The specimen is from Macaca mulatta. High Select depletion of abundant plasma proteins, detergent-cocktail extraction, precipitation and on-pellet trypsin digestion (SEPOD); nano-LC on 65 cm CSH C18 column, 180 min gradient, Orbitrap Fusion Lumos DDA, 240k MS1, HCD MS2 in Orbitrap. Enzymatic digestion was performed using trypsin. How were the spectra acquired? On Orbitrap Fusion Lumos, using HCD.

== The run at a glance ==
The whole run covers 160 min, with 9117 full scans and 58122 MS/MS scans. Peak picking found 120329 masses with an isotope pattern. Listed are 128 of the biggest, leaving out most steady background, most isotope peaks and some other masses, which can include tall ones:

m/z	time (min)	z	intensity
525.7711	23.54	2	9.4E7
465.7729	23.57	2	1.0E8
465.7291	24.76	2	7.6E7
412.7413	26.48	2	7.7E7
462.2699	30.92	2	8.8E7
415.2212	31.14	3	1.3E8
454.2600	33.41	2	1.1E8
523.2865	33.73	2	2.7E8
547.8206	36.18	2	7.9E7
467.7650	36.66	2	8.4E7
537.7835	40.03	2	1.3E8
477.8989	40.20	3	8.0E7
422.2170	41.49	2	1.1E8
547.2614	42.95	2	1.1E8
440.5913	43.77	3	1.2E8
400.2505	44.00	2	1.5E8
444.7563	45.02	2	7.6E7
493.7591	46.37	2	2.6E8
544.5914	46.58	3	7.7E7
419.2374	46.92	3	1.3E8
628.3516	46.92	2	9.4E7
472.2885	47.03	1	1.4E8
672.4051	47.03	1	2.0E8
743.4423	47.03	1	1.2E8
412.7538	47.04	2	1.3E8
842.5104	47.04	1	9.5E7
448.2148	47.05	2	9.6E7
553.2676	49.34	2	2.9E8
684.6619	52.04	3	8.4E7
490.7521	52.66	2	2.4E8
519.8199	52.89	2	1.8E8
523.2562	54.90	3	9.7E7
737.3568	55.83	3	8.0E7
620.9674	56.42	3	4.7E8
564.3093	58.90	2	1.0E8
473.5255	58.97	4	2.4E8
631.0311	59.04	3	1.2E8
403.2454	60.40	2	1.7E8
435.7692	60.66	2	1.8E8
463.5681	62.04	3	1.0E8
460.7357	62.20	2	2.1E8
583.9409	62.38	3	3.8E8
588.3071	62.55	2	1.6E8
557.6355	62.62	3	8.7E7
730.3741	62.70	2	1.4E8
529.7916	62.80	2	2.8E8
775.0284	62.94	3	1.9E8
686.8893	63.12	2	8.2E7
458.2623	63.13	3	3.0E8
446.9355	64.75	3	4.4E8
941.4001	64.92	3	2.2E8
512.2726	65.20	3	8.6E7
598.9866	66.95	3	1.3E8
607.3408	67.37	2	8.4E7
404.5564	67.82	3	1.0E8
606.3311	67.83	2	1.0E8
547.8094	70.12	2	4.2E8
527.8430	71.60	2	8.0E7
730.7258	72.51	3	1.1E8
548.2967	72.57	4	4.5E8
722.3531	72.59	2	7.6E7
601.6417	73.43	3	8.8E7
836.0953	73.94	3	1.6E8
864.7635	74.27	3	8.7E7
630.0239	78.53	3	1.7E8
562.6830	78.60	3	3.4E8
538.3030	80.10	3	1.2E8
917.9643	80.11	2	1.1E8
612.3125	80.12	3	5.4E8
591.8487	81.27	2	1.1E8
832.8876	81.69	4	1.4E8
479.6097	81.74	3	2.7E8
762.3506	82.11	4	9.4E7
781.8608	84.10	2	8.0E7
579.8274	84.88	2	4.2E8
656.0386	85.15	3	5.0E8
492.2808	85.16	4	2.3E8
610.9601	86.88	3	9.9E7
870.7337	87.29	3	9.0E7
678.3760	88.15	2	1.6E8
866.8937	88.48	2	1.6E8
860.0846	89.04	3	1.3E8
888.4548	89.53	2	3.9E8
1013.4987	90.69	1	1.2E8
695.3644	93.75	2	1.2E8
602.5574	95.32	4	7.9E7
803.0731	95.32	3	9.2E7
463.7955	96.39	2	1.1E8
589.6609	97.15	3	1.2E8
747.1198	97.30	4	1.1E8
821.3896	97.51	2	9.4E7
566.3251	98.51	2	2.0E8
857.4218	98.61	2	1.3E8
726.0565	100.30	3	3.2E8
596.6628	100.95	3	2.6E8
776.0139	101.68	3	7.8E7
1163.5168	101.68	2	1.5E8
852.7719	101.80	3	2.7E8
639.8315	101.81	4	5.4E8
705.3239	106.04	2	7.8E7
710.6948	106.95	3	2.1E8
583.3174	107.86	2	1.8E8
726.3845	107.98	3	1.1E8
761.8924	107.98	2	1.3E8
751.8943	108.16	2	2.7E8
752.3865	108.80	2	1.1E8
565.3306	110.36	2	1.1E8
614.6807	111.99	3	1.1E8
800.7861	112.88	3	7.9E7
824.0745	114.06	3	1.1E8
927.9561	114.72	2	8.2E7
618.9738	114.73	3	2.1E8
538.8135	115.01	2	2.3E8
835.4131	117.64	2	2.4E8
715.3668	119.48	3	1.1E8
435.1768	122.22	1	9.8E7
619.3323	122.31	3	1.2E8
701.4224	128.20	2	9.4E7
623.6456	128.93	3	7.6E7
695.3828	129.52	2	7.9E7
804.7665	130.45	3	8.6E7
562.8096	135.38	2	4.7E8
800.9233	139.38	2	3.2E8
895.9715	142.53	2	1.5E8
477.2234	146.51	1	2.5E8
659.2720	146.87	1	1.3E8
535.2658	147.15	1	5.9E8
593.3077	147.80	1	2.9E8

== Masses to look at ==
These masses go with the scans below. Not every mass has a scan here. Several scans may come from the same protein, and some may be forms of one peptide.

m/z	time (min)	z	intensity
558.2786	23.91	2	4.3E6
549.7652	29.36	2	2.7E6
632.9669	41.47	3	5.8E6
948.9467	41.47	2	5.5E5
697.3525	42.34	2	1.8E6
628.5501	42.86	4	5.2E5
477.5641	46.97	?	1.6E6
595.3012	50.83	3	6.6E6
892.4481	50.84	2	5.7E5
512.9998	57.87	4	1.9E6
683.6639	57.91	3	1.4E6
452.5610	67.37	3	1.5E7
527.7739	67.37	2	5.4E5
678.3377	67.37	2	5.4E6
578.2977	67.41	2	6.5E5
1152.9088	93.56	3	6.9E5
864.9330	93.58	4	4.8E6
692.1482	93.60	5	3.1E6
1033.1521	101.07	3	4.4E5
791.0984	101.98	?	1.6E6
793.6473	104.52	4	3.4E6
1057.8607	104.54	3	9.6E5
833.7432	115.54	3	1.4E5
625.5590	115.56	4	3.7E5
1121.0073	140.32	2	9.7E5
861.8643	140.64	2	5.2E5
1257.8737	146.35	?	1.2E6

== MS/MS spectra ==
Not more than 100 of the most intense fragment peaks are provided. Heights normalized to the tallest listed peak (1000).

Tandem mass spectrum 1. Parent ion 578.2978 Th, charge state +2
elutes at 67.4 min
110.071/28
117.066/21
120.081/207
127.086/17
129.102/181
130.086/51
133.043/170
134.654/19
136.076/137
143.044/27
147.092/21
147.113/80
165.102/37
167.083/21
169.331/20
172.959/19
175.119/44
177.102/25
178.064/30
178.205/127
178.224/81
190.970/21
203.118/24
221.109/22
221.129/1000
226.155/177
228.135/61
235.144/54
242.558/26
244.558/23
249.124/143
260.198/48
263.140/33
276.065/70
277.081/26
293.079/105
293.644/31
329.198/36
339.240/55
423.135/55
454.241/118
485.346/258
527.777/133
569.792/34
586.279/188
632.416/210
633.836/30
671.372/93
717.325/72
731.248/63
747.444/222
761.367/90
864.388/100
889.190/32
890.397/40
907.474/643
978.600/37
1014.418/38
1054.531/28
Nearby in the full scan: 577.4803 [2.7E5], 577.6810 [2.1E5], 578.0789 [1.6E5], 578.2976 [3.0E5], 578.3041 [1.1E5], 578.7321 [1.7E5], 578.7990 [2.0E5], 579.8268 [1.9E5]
Plausible peptides:
#1 TFC(cam)DFPKIK (99%)
Interpreted peaks:
y1 +K	147.113
y2 +I	260.198
y4 +PK	485.346
y5 +F	632.416
y6 +D	747.444
y7 +C(cam)	907.474
y7++	454.241
y8++ +F	527.777
b2 +TF	249.124
y1-H2O	129.102
y1-NH3	130.086
a2	221.129
prec-NH3++	569.792
PK internal	226.155
C(cam)D internal	276.065
PKI internal	339.240
FC(cam)D internal	423.135
immonium F	120.081
immonium C(cam)	133.043

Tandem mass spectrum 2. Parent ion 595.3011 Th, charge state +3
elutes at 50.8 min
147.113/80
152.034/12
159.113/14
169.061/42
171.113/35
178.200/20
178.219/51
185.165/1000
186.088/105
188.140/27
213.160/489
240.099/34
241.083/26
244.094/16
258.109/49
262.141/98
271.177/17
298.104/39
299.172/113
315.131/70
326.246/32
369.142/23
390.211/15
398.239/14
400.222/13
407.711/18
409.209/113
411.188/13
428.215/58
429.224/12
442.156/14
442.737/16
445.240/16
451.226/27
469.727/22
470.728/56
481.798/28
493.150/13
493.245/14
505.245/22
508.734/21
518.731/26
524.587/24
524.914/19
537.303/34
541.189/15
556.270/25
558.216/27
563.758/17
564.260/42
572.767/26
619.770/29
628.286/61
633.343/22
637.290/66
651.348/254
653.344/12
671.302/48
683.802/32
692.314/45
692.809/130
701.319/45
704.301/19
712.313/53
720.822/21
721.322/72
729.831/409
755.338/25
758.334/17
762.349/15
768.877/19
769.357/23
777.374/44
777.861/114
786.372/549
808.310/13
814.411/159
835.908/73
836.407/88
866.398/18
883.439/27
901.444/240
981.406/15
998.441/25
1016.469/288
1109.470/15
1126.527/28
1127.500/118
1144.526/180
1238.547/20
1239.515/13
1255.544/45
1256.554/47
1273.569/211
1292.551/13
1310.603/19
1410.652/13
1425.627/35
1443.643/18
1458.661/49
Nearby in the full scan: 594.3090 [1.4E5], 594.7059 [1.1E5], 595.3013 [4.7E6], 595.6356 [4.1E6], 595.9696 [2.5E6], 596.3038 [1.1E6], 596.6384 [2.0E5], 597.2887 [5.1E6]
Plausible peptides:
#1 IVLGQEQDSYGGKFDK (99%)
Interpreted peaks:
y1 +K	147.113
y2 +D	262.141
y3 +F	409.209
y4 +K	537.303
y6 +GG	651.348
y7 +Y	814.411
y7++	407.711
y8 +S	901.444
y8++	451.226
y9 +D	1016.469
y9++	508.734
y10 +Q	1144.526
y10++	572.767
y11 +E	1273.569
y11++	637.290
y12++ +Q	701.319
y13 +G	1458.661
y13++	729.831
y14++ +L	786.372
y14+++	524.587
y15++ +V	835.908
b2 +IV	213.160
b3 +L	326.246
y6-H2O	633.343
y10-H2O	1126.527
y10-NH3	1127.500
y10-H2O++	563.758
y10-NH3++	564.260
y11-NH3	1256.554
y11-H2O++	628.286
y12-H2O++	692.314
y12-NH3++	692.809
y13-H2O++	720.822
y13-NH3++	721.322
y14-H2O++	777.374
y14-NH3++	777.861
a2	185.165
LG internal	171.113
GQ internal	186.088
QE-H2O internal	240.099
QD internal	244.094
QE internal	258.109
LGQ internal	299.172
GQE internal	315.131
GGKF internal	390.211
VLGQ internal	398.239
LGQE internal	428.215
y15++ M+1	836.407

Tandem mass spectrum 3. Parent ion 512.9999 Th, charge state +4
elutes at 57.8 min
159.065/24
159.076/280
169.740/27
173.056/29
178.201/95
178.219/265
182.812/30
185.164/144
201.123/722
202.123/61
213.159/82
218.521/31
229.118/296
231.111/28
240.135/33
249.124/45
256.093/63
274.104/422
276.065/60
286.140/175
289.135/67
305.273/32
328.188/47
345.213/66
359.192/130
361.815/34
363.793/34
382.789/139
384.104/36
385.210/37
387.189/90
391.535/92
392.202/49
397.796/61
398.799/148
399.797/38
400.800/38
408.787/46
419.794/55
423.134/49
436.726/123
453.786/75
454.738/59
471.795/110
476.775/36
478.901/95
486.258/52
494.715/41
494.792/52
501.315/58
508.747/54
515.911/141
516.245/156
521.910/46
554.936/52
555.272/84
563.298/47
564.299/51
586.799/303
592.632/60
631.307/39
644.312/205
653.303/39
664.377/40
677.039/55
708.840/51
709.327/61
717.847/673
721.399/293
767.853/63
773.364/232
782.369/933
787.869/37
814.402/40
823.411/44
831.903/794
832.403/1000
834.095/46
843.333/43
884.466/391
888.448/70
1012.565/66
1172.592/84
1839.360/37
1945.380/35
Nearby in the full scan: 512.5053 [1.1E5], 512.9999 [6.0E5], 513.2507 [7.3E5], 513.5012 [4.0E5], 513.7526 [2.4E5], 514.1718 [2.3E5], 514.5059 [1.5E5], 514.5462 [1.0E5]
Plausible peptides:
#1 TGDIVEFDC(cam)KYGYRPTK (99%)
Interpreted peaks:
y3 +PTK	345.213
y4 +R	501.315
y5 +Y	664.377
y6 +G	721.399
y7 +Y	884.466
y8 +K	1012.565
y9 +C(cam)	1172.592
y9++	586.799
y9+++	391.535
y10++ +D	644.312
y11++ +F	717.847
y11+++	478.901
y12++ +E	782.369
y12+++	521.910
y13++ +V	831.903
y13+++	554.936
y14++ +I	888.448
y14+++	592.632
b2 +TG	159.076
b3 +D	274.104
b4 +I	387.189
b5 +V	486.258
y3-NH3	328.188
y11-H2O++	708.840
y11-NH3++	709.327
y12-H2O++	773.364
b3-H2O	256.093
a4	359.192
prec-NH3++++	508.747
GD internal	173.056
IV-CO internal	185.164
DI-CO internal	201.123
IV internal	213.159
DI internal	229.118
DC(cam) internal	276.065
GDI internal	286.140
C(cam)K internal	289.135
GDIV internal	385.210
FDC(cam) internal	423.134
y13+++ M+1	555.272
y13++ M+1	832.403

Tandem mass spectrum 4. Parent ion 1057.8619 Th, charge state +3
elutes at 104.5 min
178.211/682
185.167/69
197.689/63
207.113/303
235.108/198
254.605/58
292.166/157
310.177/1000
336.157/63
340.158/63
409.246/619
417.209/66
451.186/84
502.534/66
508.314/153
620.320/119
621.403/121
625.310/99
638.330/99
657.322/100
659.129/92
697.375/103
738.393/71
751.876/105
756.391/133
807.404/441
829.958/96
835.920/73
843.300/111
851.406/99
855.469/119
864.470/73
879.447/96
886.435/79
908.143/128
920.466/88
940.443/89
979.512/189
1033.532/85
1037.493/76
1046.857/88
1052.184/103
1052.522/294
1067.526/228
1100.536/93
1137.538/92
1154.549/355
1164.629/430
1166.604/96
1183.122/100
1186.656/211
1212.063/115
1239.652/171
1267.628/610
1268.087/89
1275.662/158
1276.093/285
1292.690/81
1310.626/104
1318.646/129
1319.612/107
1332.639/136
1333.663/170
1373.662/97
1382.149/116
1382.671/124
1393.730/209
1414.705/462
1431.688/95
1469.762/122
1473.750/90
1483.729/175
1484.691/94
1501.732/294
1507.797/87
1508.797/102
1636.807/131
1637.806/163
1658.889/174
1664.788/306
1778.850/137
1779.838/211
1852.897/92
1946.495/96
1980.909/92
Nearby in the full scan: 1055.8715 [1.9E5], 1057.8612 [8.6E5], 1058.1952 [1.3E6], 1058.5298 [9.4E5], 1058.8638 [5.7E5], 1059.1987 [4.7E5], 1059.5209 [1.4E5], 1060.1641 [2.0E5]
Plausible peptides:
#1 AYTDLSRPYSLFSYNTQGKDNELVVYK (99%)
Interpreted peaks:
y2 +YK	310.177
y3 +V	409.246
y4 +V	508.314
y5 +L	621.403
y7 +NE	864.470
y8 +D	979.512
y10 +GK	1164.629
y11 +Q	1292.690
y12 +T	1393.730
y12++	697.375
y13 +N	1507.797
y14++ +Y	835.920
y15++ +S	879.447
b2 +AY	235.108
b3 +T	336.157
b4 +D	451.186
b7 +LSR	807.404
b9 +PY	1067.526
b10 +S	1154.549
b11 +L	1267.628
b12 +F	1414.705
b13 +S	1501.732
b14 +Y	1664.788
b15 +N	1778.850
b16++ +T	940.443
b22++	1276.093
b23++ +L	1332.639
b24++ +V	1382.149
b25++ +V	1431.688
y2-H2O	292.166
y11-NH3	1275.662
y11-NH3++	638.330
b8-H2O	886.435
b10-NH3	1137.538
b11-H2O++	625.310
b13-H2O	1483.729
b13-NH3	1484.691
b24-NH3++	1373.662
a2	207.113
a13	1473.750
a14	1636.807
prec-NH3+++	1052.184
prec-NH3+++ M+1	1052.522
y13 M+1	1508.797
a14 M+1	1637.806
b15 M+1	1779.838

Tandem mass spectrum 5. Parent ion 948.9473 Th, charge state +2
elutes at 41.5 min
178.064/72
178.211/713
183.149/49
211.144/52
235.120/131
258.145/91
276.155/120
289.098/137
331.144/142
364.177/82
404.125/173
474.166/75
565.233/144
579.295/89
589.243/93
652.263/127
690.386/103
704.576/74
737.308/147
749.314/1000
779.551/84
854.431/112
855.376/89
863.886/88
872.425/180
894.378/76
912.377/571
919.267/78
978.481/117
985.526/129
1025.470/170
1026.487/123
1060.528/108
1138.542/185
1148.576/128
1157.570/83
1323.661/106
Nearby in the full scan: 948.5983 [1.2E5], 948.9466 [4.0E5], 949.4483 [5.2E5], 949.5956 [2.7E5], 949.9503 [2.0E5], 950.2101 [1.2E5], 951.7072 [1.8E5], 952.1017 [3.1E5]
Plausible peptides:
#1 AVC(cam)QDGKLIYPSC(cam)EEK (99%)
Interpreted peaks:
y2 +EK	276.155
y4 +C(cam)E	565.233
y5 +S	652.263
y6 +P	749.314
y7 +Y	912.377
y8 +I	1025.470
y9 +L	1138.542
y11 +GK	1323.661
y14++ +C(cam)QD	863.886
b3 +AVC(cam)	331.144
b8	872.425
b9 +I	985.526
b10 +Y	1148.576
y2-H2O	258.145
y7-H2O	894.378
y14-NH3++	855.376
b8-H2O	854.431
C(cam)Q internal	289.098
C(cam)QD internal	404.125
PSC(cam)E internal	474.166

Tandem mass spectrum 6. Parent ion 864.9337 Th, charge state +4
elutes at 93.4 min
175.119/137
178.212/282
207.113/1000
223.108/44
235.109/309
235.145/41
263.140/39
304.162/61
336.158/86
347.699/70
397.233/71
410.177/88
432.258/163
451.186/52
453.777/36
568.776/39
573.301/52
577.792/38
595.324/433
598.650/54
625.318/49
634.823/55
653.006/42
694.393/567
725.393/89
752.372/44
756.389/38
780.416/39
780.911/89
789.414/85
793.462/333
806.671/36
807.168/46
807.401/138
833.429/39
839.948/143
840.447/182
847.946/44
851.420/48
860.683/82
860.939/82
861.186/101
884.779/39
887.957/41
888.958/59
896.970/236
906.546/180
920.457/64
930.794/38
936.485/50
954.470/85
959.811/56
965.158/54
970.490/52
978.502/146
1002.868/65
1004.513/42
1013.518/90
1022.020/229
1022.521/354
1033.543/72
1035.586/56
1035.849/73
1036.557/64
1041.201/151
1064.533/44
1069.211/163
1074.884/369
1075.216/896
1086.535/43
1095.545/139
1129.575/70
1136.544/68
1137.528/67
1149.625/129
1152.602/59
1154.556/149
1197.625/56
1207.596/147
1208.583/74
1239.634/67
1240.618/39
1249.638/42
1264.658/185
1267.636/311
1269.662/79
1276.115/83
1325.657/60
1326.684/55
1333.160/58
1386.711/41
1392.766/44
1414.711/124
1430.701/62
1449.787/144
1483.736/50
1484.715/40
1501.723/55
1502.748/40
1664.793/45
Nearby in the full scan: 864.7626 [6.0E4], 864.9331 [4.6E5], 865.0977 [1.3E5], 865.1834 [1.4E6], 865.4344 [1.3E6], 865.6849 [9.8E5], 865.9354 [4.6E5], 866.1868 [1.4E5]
Against scan 4, the neutral mass is about 285.14 Da heavier. Shared peaks include scan 4's b4, b7, b10, b11, b12, b13, b14 and b22++. Shifted by that mass: scan 4's y2 to 595.324 (y4 here), y3 to 694.393 (y5 here), y4 to 793.462 (y6 here), y5 to 906.546 (y7 here), y7 to 1149.625 (y9 here).
Plausible peptides:
#1 AYTDLSRPYSLFSYNTQGKDNELVVYKER (99%)
Interpreted peaks:
y1 +R	175.119
y2 +E	304.162
y3 +K	432.258
y4 +Y	595.324
y5 +V	694.393
y5++	347.699
y6 +V	793.462
y6++	397.233
y7 +L	906.546
y7++	453.777
y8 +E	1035.586
y9 +N	1149.625
y10 +D	1264.658
y11 +K	1392.766
y12 +G	1449.787
y12++	725.393
y13++ +Q	789.414
y14++ +T	839.948
y15++ +N	896.970
y16++ +Y	978.502
y17++ +S	1022.020
y18++ +F	1095.545
y22++	1325.657
y24+++ +SR	965.158
y25+++ +L	1002.868
y26+++ +D	1041.201
y27+++ +T	1074.884
b2 +AY	235.109
b3 +T	336.158
b4 +D	451.186
b7 +LSR	807.401
b10 +PYS	1154.556
b11 +L	1267.636
b12 +F	1414.711
b13 +S	1501.723
b14 +Y	1664.793
b22++	1276.115
y13-H2O++	780.416
y13-NH3++	780.911
y15-H2O++	887.957
y17-NH3++	1013.518
y18-H2O++	1086.535
b10-H2O	1136.544
b10-NH3	1137.528
b10-H2O++	568.776
b11-H2O	1249.638
b11-H2O++	625.318
b13-H2O	1483.736
b13-NH3	1484.715
a2	207.113
a12	1386.711
prec-NH3++++	860.683
VY-CO internal	235.145
VY internal	263.140
y14++ M+1	840.447
prec-NH3++++ M+1	860.939
prec-NH3++++ M+2	861.186
y17++ M+1	1022.521
y27+++ M+1	1075.216

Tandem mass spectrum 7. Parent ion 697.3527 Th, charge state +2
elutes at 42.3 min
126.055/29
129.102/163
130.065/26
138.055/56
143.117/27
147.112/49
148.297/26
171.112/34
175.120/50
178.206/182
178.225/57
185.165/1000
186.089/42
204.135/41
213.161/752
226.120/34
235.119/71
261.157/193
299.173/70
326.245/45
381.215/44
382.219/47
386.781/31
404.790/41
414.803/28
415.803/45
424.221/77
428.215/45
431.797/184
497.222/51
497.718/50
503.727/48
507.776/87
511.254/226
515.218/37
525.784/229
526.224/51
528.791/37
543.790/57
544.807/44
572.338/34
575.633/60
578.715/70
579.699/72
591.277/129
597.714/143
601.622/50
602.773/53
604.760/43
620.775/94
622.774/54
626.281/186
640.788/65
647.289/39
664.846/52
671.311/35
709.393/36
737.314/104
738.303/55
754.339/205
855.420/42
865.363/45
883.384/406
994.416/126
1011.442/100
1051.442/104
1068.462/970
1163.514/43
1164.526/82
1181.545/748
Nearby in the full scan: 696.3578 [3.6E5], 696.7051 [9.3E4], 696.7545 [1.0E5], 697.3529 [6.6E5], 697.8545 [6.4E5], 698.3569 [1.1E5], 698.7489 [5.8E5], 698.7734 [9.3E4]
Compared with scan 2, this peptide measures about 390.19 Da lighter. Recurring here: scan 2's b2, b3 and y1. Moved by the same mass: that scan's y6 to 261.157 (y3 here), y7 to 424.221 (y4 here), y8 to 511.254 (y5 here), y9 to 626.281 (y6 here), y10 to 754.339 (y7 here).
Plausible peptides:
#1 IVLGQEQDSYGGK (99%)
Interpreted peaks:
y1 +K	147.112
y2 +G	204.135
y3 +G	261.157
y4 +Y	424.221
y5 +S	511.254
y6 +D	626.281
y7 +Q	754.339
y8 +E	883.384
y9 +Q	1011.442
y10 +G	1068.462
y11 +L	1181.545
y11++	591.277
b2 +IV	213.161
b3 +L	326.245
y1-H2O	129.102
y7-NH3	737.314
y9-NH3	994.416
y9-H2O++	497.222
y10-NH3	1051.442
y10-NH3++	526.224
y11-NH3	1164.526
a2	185.165
LG-CO internal	143.117
LG internal	171.112
GQ internal	186.089
LGQ internal	299.173
LGQE internal	428.215

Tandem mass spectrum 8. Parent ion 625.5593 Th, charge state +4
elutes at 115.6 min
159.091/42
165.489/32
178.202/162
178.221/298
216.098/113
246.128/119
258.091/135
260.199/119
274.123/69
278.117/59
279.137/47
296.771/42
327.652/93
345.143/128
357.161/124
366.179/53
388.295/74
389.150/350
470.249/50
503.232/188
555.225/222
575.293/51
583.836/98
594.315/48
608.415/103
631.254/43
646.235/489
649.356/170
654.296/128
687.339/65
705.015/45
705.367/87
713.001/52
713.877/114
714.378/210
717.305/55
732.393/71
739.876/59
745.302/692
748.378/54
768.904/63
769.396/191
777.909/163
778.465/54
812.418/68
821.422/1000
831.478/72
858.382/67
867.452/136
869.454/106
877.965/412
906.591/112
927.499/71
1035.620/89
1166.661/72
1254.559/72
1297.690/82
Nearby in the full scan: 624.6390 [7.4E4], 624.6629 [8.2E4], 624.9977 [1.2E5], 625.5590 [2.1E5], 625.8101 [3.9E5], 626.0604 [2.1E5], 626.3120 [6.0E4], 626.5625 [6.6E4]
Plausible peptides:
#1 C(cam)LDPC(cam)VISQEMMEKYNIKLK (99%)
Interpreted peaks:
y2 +LK	260.199
y3 +K	388.295
y8	1035.620
y9 +M	1166.661
y9++	583.836
y10++ +M	649.356
y11++ +E	713.877
y12++ +Q	777.909
y13++ +S	821.422
y14++ +I	877.965
y15++ +V	927.499
b2 +C(cam)L	274.123
b3 +D	389.150
b5 +PC(cam)	646.235
b6 +V	745.302
b7 +I	858.382
y11-NH3++	705.367
y12-H2O++	768.904
y12-NH3++	769.396
y13-H2O++	812.418
y14-NH3++	869.454
a2	246.128
a6	717.305
SQ internal	216.098
PC(cam) internal	258.091
SQE internal	345.143
PC(cam)V internal	357.161

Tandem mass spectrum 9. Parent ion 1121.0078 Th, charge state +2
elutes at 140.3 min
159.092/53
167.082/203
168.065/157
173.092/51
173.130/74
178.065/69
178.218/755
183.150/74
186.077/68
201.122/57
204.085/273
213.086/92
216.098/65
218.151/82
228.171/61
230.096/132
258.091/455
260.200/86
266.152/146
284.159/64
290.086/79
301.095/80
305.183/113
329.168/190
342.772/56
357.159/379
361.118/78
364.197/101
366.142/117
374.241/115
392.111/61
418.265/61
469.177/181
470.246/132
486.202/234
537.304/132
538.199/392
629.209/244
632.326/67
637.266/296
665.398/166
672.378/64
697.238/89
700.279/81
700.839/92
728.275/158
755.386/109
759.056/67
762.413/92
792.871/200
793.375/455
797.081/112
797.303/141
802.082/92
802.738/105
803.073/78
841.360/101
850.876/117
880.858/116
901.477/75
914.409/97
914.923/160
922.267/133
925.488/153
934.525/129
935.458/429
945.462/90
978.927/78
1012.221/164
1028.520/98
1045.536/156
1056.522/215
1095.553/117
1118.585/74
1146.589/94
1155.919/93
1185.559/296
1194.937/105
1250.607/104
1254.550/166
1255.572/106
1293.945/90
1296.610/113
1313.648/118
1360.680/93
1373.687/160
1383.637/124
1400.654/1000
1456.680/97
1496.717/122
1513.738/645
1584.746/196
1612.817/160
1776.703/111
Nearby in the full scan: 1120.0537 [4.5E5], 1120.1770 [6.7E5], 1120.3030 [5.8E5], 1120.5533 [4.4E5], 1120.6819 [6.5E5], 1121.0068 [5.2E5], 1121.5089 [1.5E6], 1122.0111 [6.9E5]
Plausible peptides: no reliable match

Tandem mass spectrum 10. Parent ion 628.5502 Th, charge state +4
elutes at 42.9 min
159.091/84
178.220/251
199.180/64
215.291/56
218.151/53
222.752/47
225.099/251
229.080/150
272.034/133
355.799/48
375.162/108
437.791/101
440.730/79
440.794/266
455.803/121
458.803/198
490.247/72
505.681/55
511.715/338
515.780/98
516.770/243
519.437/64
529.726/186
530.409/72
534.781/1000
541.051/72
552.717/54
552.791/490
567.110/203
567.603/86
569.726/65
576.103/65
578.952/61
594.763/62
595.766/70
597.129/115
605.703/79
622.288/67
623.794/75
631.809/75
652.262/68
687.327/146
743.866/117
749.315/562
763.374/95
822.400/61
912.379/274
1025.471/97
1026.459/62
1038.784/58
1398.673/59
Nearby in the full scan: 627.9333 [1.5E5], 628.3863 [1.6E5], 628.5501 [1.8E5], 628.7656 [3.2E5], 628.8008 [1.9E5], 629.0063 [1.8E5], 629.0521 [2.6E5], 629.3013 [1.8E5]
Compared with scan 5, the neutral mass is about 614.29 Da heavier. Recurring here: scan 5's y5, y6, y7 and y8.
Plausible peptides:
#1 SHSFRAVC(cam)QDGKLIYPSC(cam)EEK (90%)
Interpreted peaks:
y5	652.262
y6 +P	749.315
y6++	375.162
y7 +Y	912.379
y8 +I	1025.471
b2 +SH	225.099
b10++	594.763
b12++ +GK	687.327
b13++ +L	743.866

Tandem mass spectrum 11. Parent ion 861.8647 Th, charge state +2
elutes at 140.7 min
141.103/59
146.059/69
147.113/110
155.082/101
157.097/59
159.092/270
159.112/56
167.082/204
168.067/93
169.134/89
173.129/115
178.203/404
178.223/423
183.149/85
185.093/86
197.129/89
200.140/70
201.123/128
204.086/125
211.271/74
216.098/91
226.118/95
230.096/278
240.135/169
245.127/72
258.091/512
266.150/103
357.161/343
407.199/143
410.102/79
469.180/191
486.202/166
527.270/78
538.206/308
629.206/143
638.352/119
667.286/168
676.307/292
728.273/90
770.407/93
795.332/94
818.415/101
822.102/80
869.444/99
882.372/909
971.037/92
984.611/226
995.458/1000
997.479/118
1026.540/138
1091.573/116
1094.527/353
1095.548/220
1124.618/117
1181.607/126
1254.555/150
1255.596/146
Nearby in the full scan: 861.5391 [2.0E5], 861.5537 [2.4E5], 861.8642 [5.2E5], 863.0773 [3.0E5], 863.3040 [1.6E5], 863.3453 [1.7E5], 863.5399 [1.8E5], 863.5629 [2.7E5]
Plausible peptides:
#1 C(pyrocam)LDPC(cam)VISQEMMEK (70%)
Interpreted peaks:
y1 +K	147.113
y3 +ME	407.199
y5 +EM	667.286
y6 +Q	795.332
y7 +S	882.372
y8 +I	995.458
y9 +V	1094.527
y10 +C(cam)	1254.555
y11++ +P	676.307
b4	469.180
b5 +C(cam)	629.206
b6 +V	728.273
PC(cam)V internal	357.161
LDPC(cam) internal	486.202

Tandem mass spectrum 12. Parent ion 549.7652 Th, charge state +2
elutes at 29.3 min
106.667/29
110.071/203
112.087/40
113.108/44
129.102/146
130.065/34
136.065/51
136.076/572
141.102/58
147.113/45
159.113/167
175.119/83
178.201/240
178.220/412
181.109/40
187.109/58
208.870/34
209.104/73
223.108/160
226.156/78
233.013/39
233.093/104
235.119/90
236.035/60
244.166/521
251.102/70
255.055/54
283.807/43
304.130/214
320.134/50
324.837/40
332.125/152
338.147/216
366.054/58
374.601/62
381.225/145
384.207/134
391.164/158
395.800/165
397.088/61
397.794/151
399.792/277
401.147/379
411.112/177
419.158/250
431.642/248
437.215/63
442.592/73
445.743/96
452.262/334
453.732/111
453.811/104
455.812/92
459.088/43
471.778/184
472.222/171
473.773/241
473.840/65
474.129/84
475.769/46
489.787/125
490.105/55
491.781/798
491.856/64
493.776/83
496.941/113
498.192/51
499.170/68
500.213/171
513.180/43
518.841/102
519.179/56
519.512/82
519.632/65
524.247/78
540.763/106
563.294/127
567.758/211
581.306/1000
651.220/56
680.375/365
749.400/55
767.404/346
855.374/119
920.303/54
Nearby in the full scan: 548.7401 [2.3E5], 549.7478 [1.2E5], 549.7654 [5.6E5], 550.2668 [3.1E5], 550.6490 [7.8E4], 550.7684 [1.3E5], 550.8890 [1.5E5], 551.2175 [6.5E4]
Plausible peptides:
#1 (pyro)-QGYSVEAHPK (99%)
Interpreted peaks:
y1 +K	147.113
y2 +P	244.166
y3 +H	381.225
y4 +A	452.262
y5 +E	581.306
y6 +V	680.375
y7 +S	767.404
y7++	384.207
b3 +(pyro)-QGY	332.125
b4 +S	419.158
b8	855.374
y1-H2O	129.102
y2-H2O	226.156
y5-H2O	563.294
y7-H2O	749.400
b4-H2O	401.147
b5-H2O	500.213
a3	304.130
a4	391.164
prec-H2O++	540.763
SV-CO internal	159.113
AH-CO internal	181.109
SV internal	187.109
AH internal	209.104
YS-CO internal	223.108
YS-H2O internal	233.093
HP internal	235.119
YS internal	251.102
EAH-H2O internal	320.134
EAH internal	338.147
VEAH internal	437.215
immonium H	110.071
immonium Y	136.076

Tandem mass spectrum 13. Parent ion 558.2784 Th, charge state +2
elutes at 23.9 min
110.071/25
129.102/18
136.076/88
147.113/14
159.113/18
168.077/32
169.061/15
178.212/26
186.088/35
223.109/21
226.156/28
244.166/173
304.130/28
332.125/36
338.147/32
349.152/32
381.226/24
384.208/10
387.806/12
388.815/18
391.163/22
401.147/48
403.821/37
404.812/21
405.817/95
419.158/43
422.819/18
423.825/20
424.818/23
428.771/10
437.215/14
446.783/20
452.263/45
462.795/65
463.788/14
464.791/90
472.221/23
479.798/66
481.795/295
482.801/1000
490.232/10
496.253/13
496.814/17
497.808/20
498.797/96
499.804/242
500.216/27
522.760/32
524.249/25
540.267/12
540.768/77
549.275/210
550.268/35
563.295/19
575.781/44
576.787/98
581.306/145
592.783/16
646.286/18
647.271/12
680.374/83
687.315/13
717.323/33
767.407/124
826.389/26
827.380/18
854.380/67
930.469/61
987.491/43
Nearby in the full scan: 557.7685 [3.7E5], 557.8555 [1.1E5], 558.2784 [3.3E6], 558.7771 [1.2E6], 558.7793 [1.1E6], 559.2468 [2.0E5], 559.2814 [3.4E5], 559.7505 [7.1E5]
Against scan 12, the neutral mass is about 17.03 Da heavier. The peaks in common include that scan's y1, y2, y3, y4, y5, y6, y7 and y7++. Shifted by that mass: scan 12's b3 to 349.152.
Plausible peptides:
#1 QGYSVEAHPK (99%)
Interpreted peaks:
y1 +K	147.113
y2 +P	244.166
y3 +H	381.226
y4 +A	452.263
y5 +E	581.306
y6 +V	680.374
y7 +S	767.407
y7++	384.208
y8 +Y	930.469
y9 +G	987.491
b2 +QG	186.088
b3 +Y	349.152
y1-H2O	129.102
y2-H2O	226.156
y5-H2O	563.295
b2-H2O	168.077
b2-NH3	169.061
b3-NH3	332.125
b4-NH3	419.158
b6-H2O	646.286
b6-NH3	647.271
b7-H2O	717.323
b8-H2O	854.380
prec-H2O++	549.275
EAH internal	338.147
VEAH internal	437.215
immonium H	110.071
immonium Y	136.076

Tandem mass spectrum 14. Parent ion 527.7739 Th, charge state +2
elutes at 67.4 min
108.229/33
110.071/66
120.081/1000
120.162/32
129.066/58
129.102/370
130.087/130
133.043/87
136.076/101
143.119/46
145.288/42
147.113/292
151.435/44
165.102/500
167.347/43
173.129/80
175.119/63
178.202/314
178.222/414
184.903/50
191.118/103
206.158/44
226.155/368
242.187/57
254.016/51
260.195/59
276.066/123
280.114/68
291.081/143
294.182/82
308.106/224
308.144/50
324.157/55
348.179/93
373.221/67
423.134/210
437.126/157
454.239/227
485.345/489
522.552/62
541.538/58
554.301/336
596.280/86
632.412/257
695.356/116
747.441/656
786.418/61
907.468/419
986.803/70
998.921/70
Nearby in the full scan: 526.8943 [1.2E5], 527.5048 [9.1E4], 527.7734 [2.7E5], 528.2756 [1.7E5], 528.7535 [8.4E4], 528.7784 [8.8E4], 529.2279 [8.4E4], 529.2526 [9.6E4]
Relative to scan 1, this peptide measures about 101.05 Da lighter. The peaks in common include scan 1's y1, y2, y4, y5, y6, y7 and y7++.
Plausible peptides:
#1 FC(cam)DFPKIK (99%)
Interpreted peaks:
y1 +K	147.113
y2 +I	260.195
y4 +PK	485.345
y5 +F	632.412
y6 +D	747.441
y7 +C(cam)	907.468
y7++	454.239
b2 +FC(cam)	308.106
b3 +D	423.134
y1-H2O	129.102
y1-NH3	130.087
y2-H2O	242.187
a2	280.114
PK internal	226.155
C(cam)D internal	276.066
FPK internal	373.221
immonium F	120.081
immonium C(cam)	133.043

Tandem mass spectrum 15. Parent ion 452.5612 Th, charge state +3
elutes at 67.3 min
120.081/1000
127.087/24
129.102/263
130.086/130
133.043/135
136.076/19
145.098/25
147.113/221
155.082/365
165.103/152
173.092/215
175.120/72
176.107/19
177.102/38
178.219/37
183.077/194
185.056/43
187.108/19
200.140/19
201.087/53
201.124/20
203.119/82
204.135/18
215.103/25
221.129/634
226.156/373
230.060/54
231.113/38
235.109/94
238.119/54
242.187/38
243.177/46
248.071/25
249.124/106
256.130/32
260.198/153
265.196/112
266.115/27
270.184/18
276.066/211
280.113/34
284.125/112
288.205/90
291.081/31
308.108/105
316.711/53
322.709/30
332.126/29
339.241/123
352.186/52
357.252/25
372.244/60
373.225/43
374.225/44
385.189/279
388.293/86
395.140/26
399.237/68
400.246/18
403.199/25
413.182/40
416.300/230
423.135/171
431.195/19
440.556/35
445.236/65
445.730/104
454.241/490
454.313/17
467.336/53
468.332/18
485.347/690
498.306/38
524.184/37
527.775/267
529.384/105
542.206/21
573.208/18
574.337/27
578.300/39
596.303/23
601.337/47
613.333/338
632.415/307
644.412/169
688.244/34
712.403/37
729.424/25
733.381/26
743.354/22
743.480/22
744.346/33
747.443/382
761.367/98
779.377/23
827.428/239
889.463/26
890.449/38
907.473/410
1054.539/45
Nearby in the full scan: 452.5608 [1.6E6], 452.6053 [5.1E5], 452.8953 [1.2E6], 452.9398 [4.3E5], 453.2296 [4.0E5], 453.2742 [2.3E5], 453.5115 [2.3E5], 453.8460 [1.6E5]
Relative to scan 1, this peptide measures about 200.08 Da heavier. Recurring here: that scan's y1, y2, y4, y5, y6, y7, y7++ and y8++.
Plausible peptides:
#1 EATFC(cam)DFPKIK (99%)
Interpreted peaks:
y1 +K	147.113
y2 +I	260.198
y3 +K	388.293
y4 +P	485.347
y4++	243.177
y5 +F	632.415
y5++	316.711
y6 +D	747.443
y6++	374.225
y7 +C(cam)	907.473
y7++	454.241
y8 +F	1054.539
y8++	527.775
y8+++	352.186
y9++ +T	578.300
b2 +EA	201.087
y1-H2O	129.102
y1-NH3	130.086
y2-H2O	242.187
y4-H2O	467.336
y7-H2O	889.463
y7-NH3	890.449
y7-H2O++	445.236
y7-NH3++	445.730
b2-H2O	183.077
b3-H2O	284.125
b4-H2O	431.195
a2	173.092
TF-CO internal	221.129
PK internal	226.156
TF-H2O internal	231.113
C(cam)D-CO internal	248.071
TF internal	249.124
C(cam)D internal	276.066
FC(cam)-CO internal	280.113
FC(cam) internal	308.108
PKI internal	339.241
FPK internal	373.225
FC(cam)D internal	423.135
TFC(cam)D internal	524.184
immonium F	120.081
immonium C(cam)	133.043

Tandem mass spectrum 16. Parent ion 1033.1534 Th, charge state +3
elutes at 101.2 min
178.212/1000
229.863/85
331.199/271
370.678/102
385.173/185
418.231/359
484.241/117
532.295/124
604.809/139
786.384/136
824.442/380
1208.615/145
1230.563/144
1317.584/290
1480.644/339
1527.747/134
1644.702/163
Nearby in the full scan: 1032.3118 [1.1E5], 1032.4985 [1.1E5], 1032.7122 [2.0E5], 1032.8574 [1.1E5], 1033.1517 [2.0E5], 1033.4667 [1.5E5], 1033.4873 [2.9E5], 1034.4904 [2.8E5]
Plausible peptides:
#1 HKPFSQVPTGEVFYYSC(cam)EYNFVSPSK (90%)
Interpreted peaks:
y3 +PSK	331.199
y4 +S	418.231
y10	1230.563
y11 +S	1317.584
y12 +Y	1480.644
b7	824.442
b11	1208.615
b11++	604.809
PTGE internal	385.173
PTGEV internal	484.241

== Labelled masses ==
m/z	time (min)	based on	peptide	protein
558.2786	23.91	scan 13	QGYSVEAHPK	APCS
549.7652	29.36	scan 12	(pyro)-QGYSVEAHPK	APCS
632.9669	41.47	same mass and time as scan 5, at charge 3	AVC(cam)QDGKLIYPSC(cam)EEK	Sushi domain-containing protein (G7MF05)
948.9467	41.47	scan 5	AVC(cam)QDGKLIYPSC(cam)EEK	Sushi domain-containing protein (G7MF05)
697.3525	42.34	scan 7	IVLGQEQDSYGGK	APCS
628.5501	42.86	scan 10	SHSFRAVC(cam)QDGKLIYPSC(cam)EEK	Sushi domain-containing protein (G7MF05)
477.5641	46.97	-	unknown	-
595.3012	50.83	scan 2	IVLGQEQDSYGGKFDK	APCS
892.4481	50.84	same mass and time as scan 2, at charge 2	IVLGQEQDSYGGKFDK	APCS
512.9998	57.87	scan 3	TGDIVEFDC(cam)KYGYRPTK	Sushi domain-containing protein (G7MF05)
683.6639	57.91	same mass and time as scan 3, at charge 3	TGDIVEFDC(cam)KYGYRPTK	Sushi domain-containing protein (G7MF05)
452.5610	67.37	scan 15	EATFC(cam)DFPKIK	Sushi domain-containing protein (G7MF05)
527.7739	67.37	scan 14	FC(cam)DFPKIK	Sushi domain-containing protein (G7MF05)
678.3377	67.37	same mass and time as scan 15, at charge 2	EATFC(cam)DFPKIK	Sushi domain-containing protein (G7MF05)
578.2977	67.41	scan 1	TFC(cam)DFPKIK	Sushi domain-containing protein (G7MF05)
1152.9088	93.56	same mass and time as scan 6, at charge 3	AYTDLSRPYSLFSYNTQGKDNELVVYKER	APCS
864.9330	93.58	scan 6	AYTDLSRPYSLFSYNTQGKDNELVVYKER	APCS
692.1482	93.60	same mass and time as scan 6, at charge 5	AYTDLSRPYSLFSYNTQGKDNELVVYKER	APCS
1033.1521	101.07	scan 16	HKPFSQVPTGEVFYYSC(cam)EYNFVSPSK	Sushi domain-containing protein (G7MF05)
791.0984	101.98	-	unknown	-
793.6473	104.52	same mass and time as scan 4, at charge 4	AYTDLSRPYSLFSYNTQGKDNELVVYK	APCS
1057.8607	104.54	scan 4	AYTDLSRPYSLFSYNTQGKDNELVVYK	APCS
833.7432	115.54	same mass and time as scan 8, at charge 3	C(cam)LDPC(cam)VISQEMMEKYNIKLK	Sushi domain-containing protein (G7MF05)
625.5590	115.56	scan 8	C(cam)LDPC(cam)VISQEMMEKYNIKLK	Sushi domain-containing protein (G7MF05)
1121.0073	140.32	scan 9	unknown	-
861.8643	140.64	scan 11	C(pyrocam)LDPC(cam)VISQEMMEK (uncertain)	Sushi domain-containing protein (G7MF05), if the peptide is right
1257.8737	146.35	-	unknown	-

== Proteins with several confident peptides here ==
- Scans 1, 3, 5, 8, 10, 14, 15 and 16: 8 peptides of Sushi domain-containing protein (EGK_01828, G7MF05). These scans cover residues 19-29, 39-64, 203-222 and 233-270 of its 270 residues. Scan 11 may belong here too.
- Scans 2, 4, 6, 7, 12 and 13: 5 peptides of Pentraxin family member (APCS, F7H1V9). These scans cover residues 58-86 and 140-165 of its 223 residues.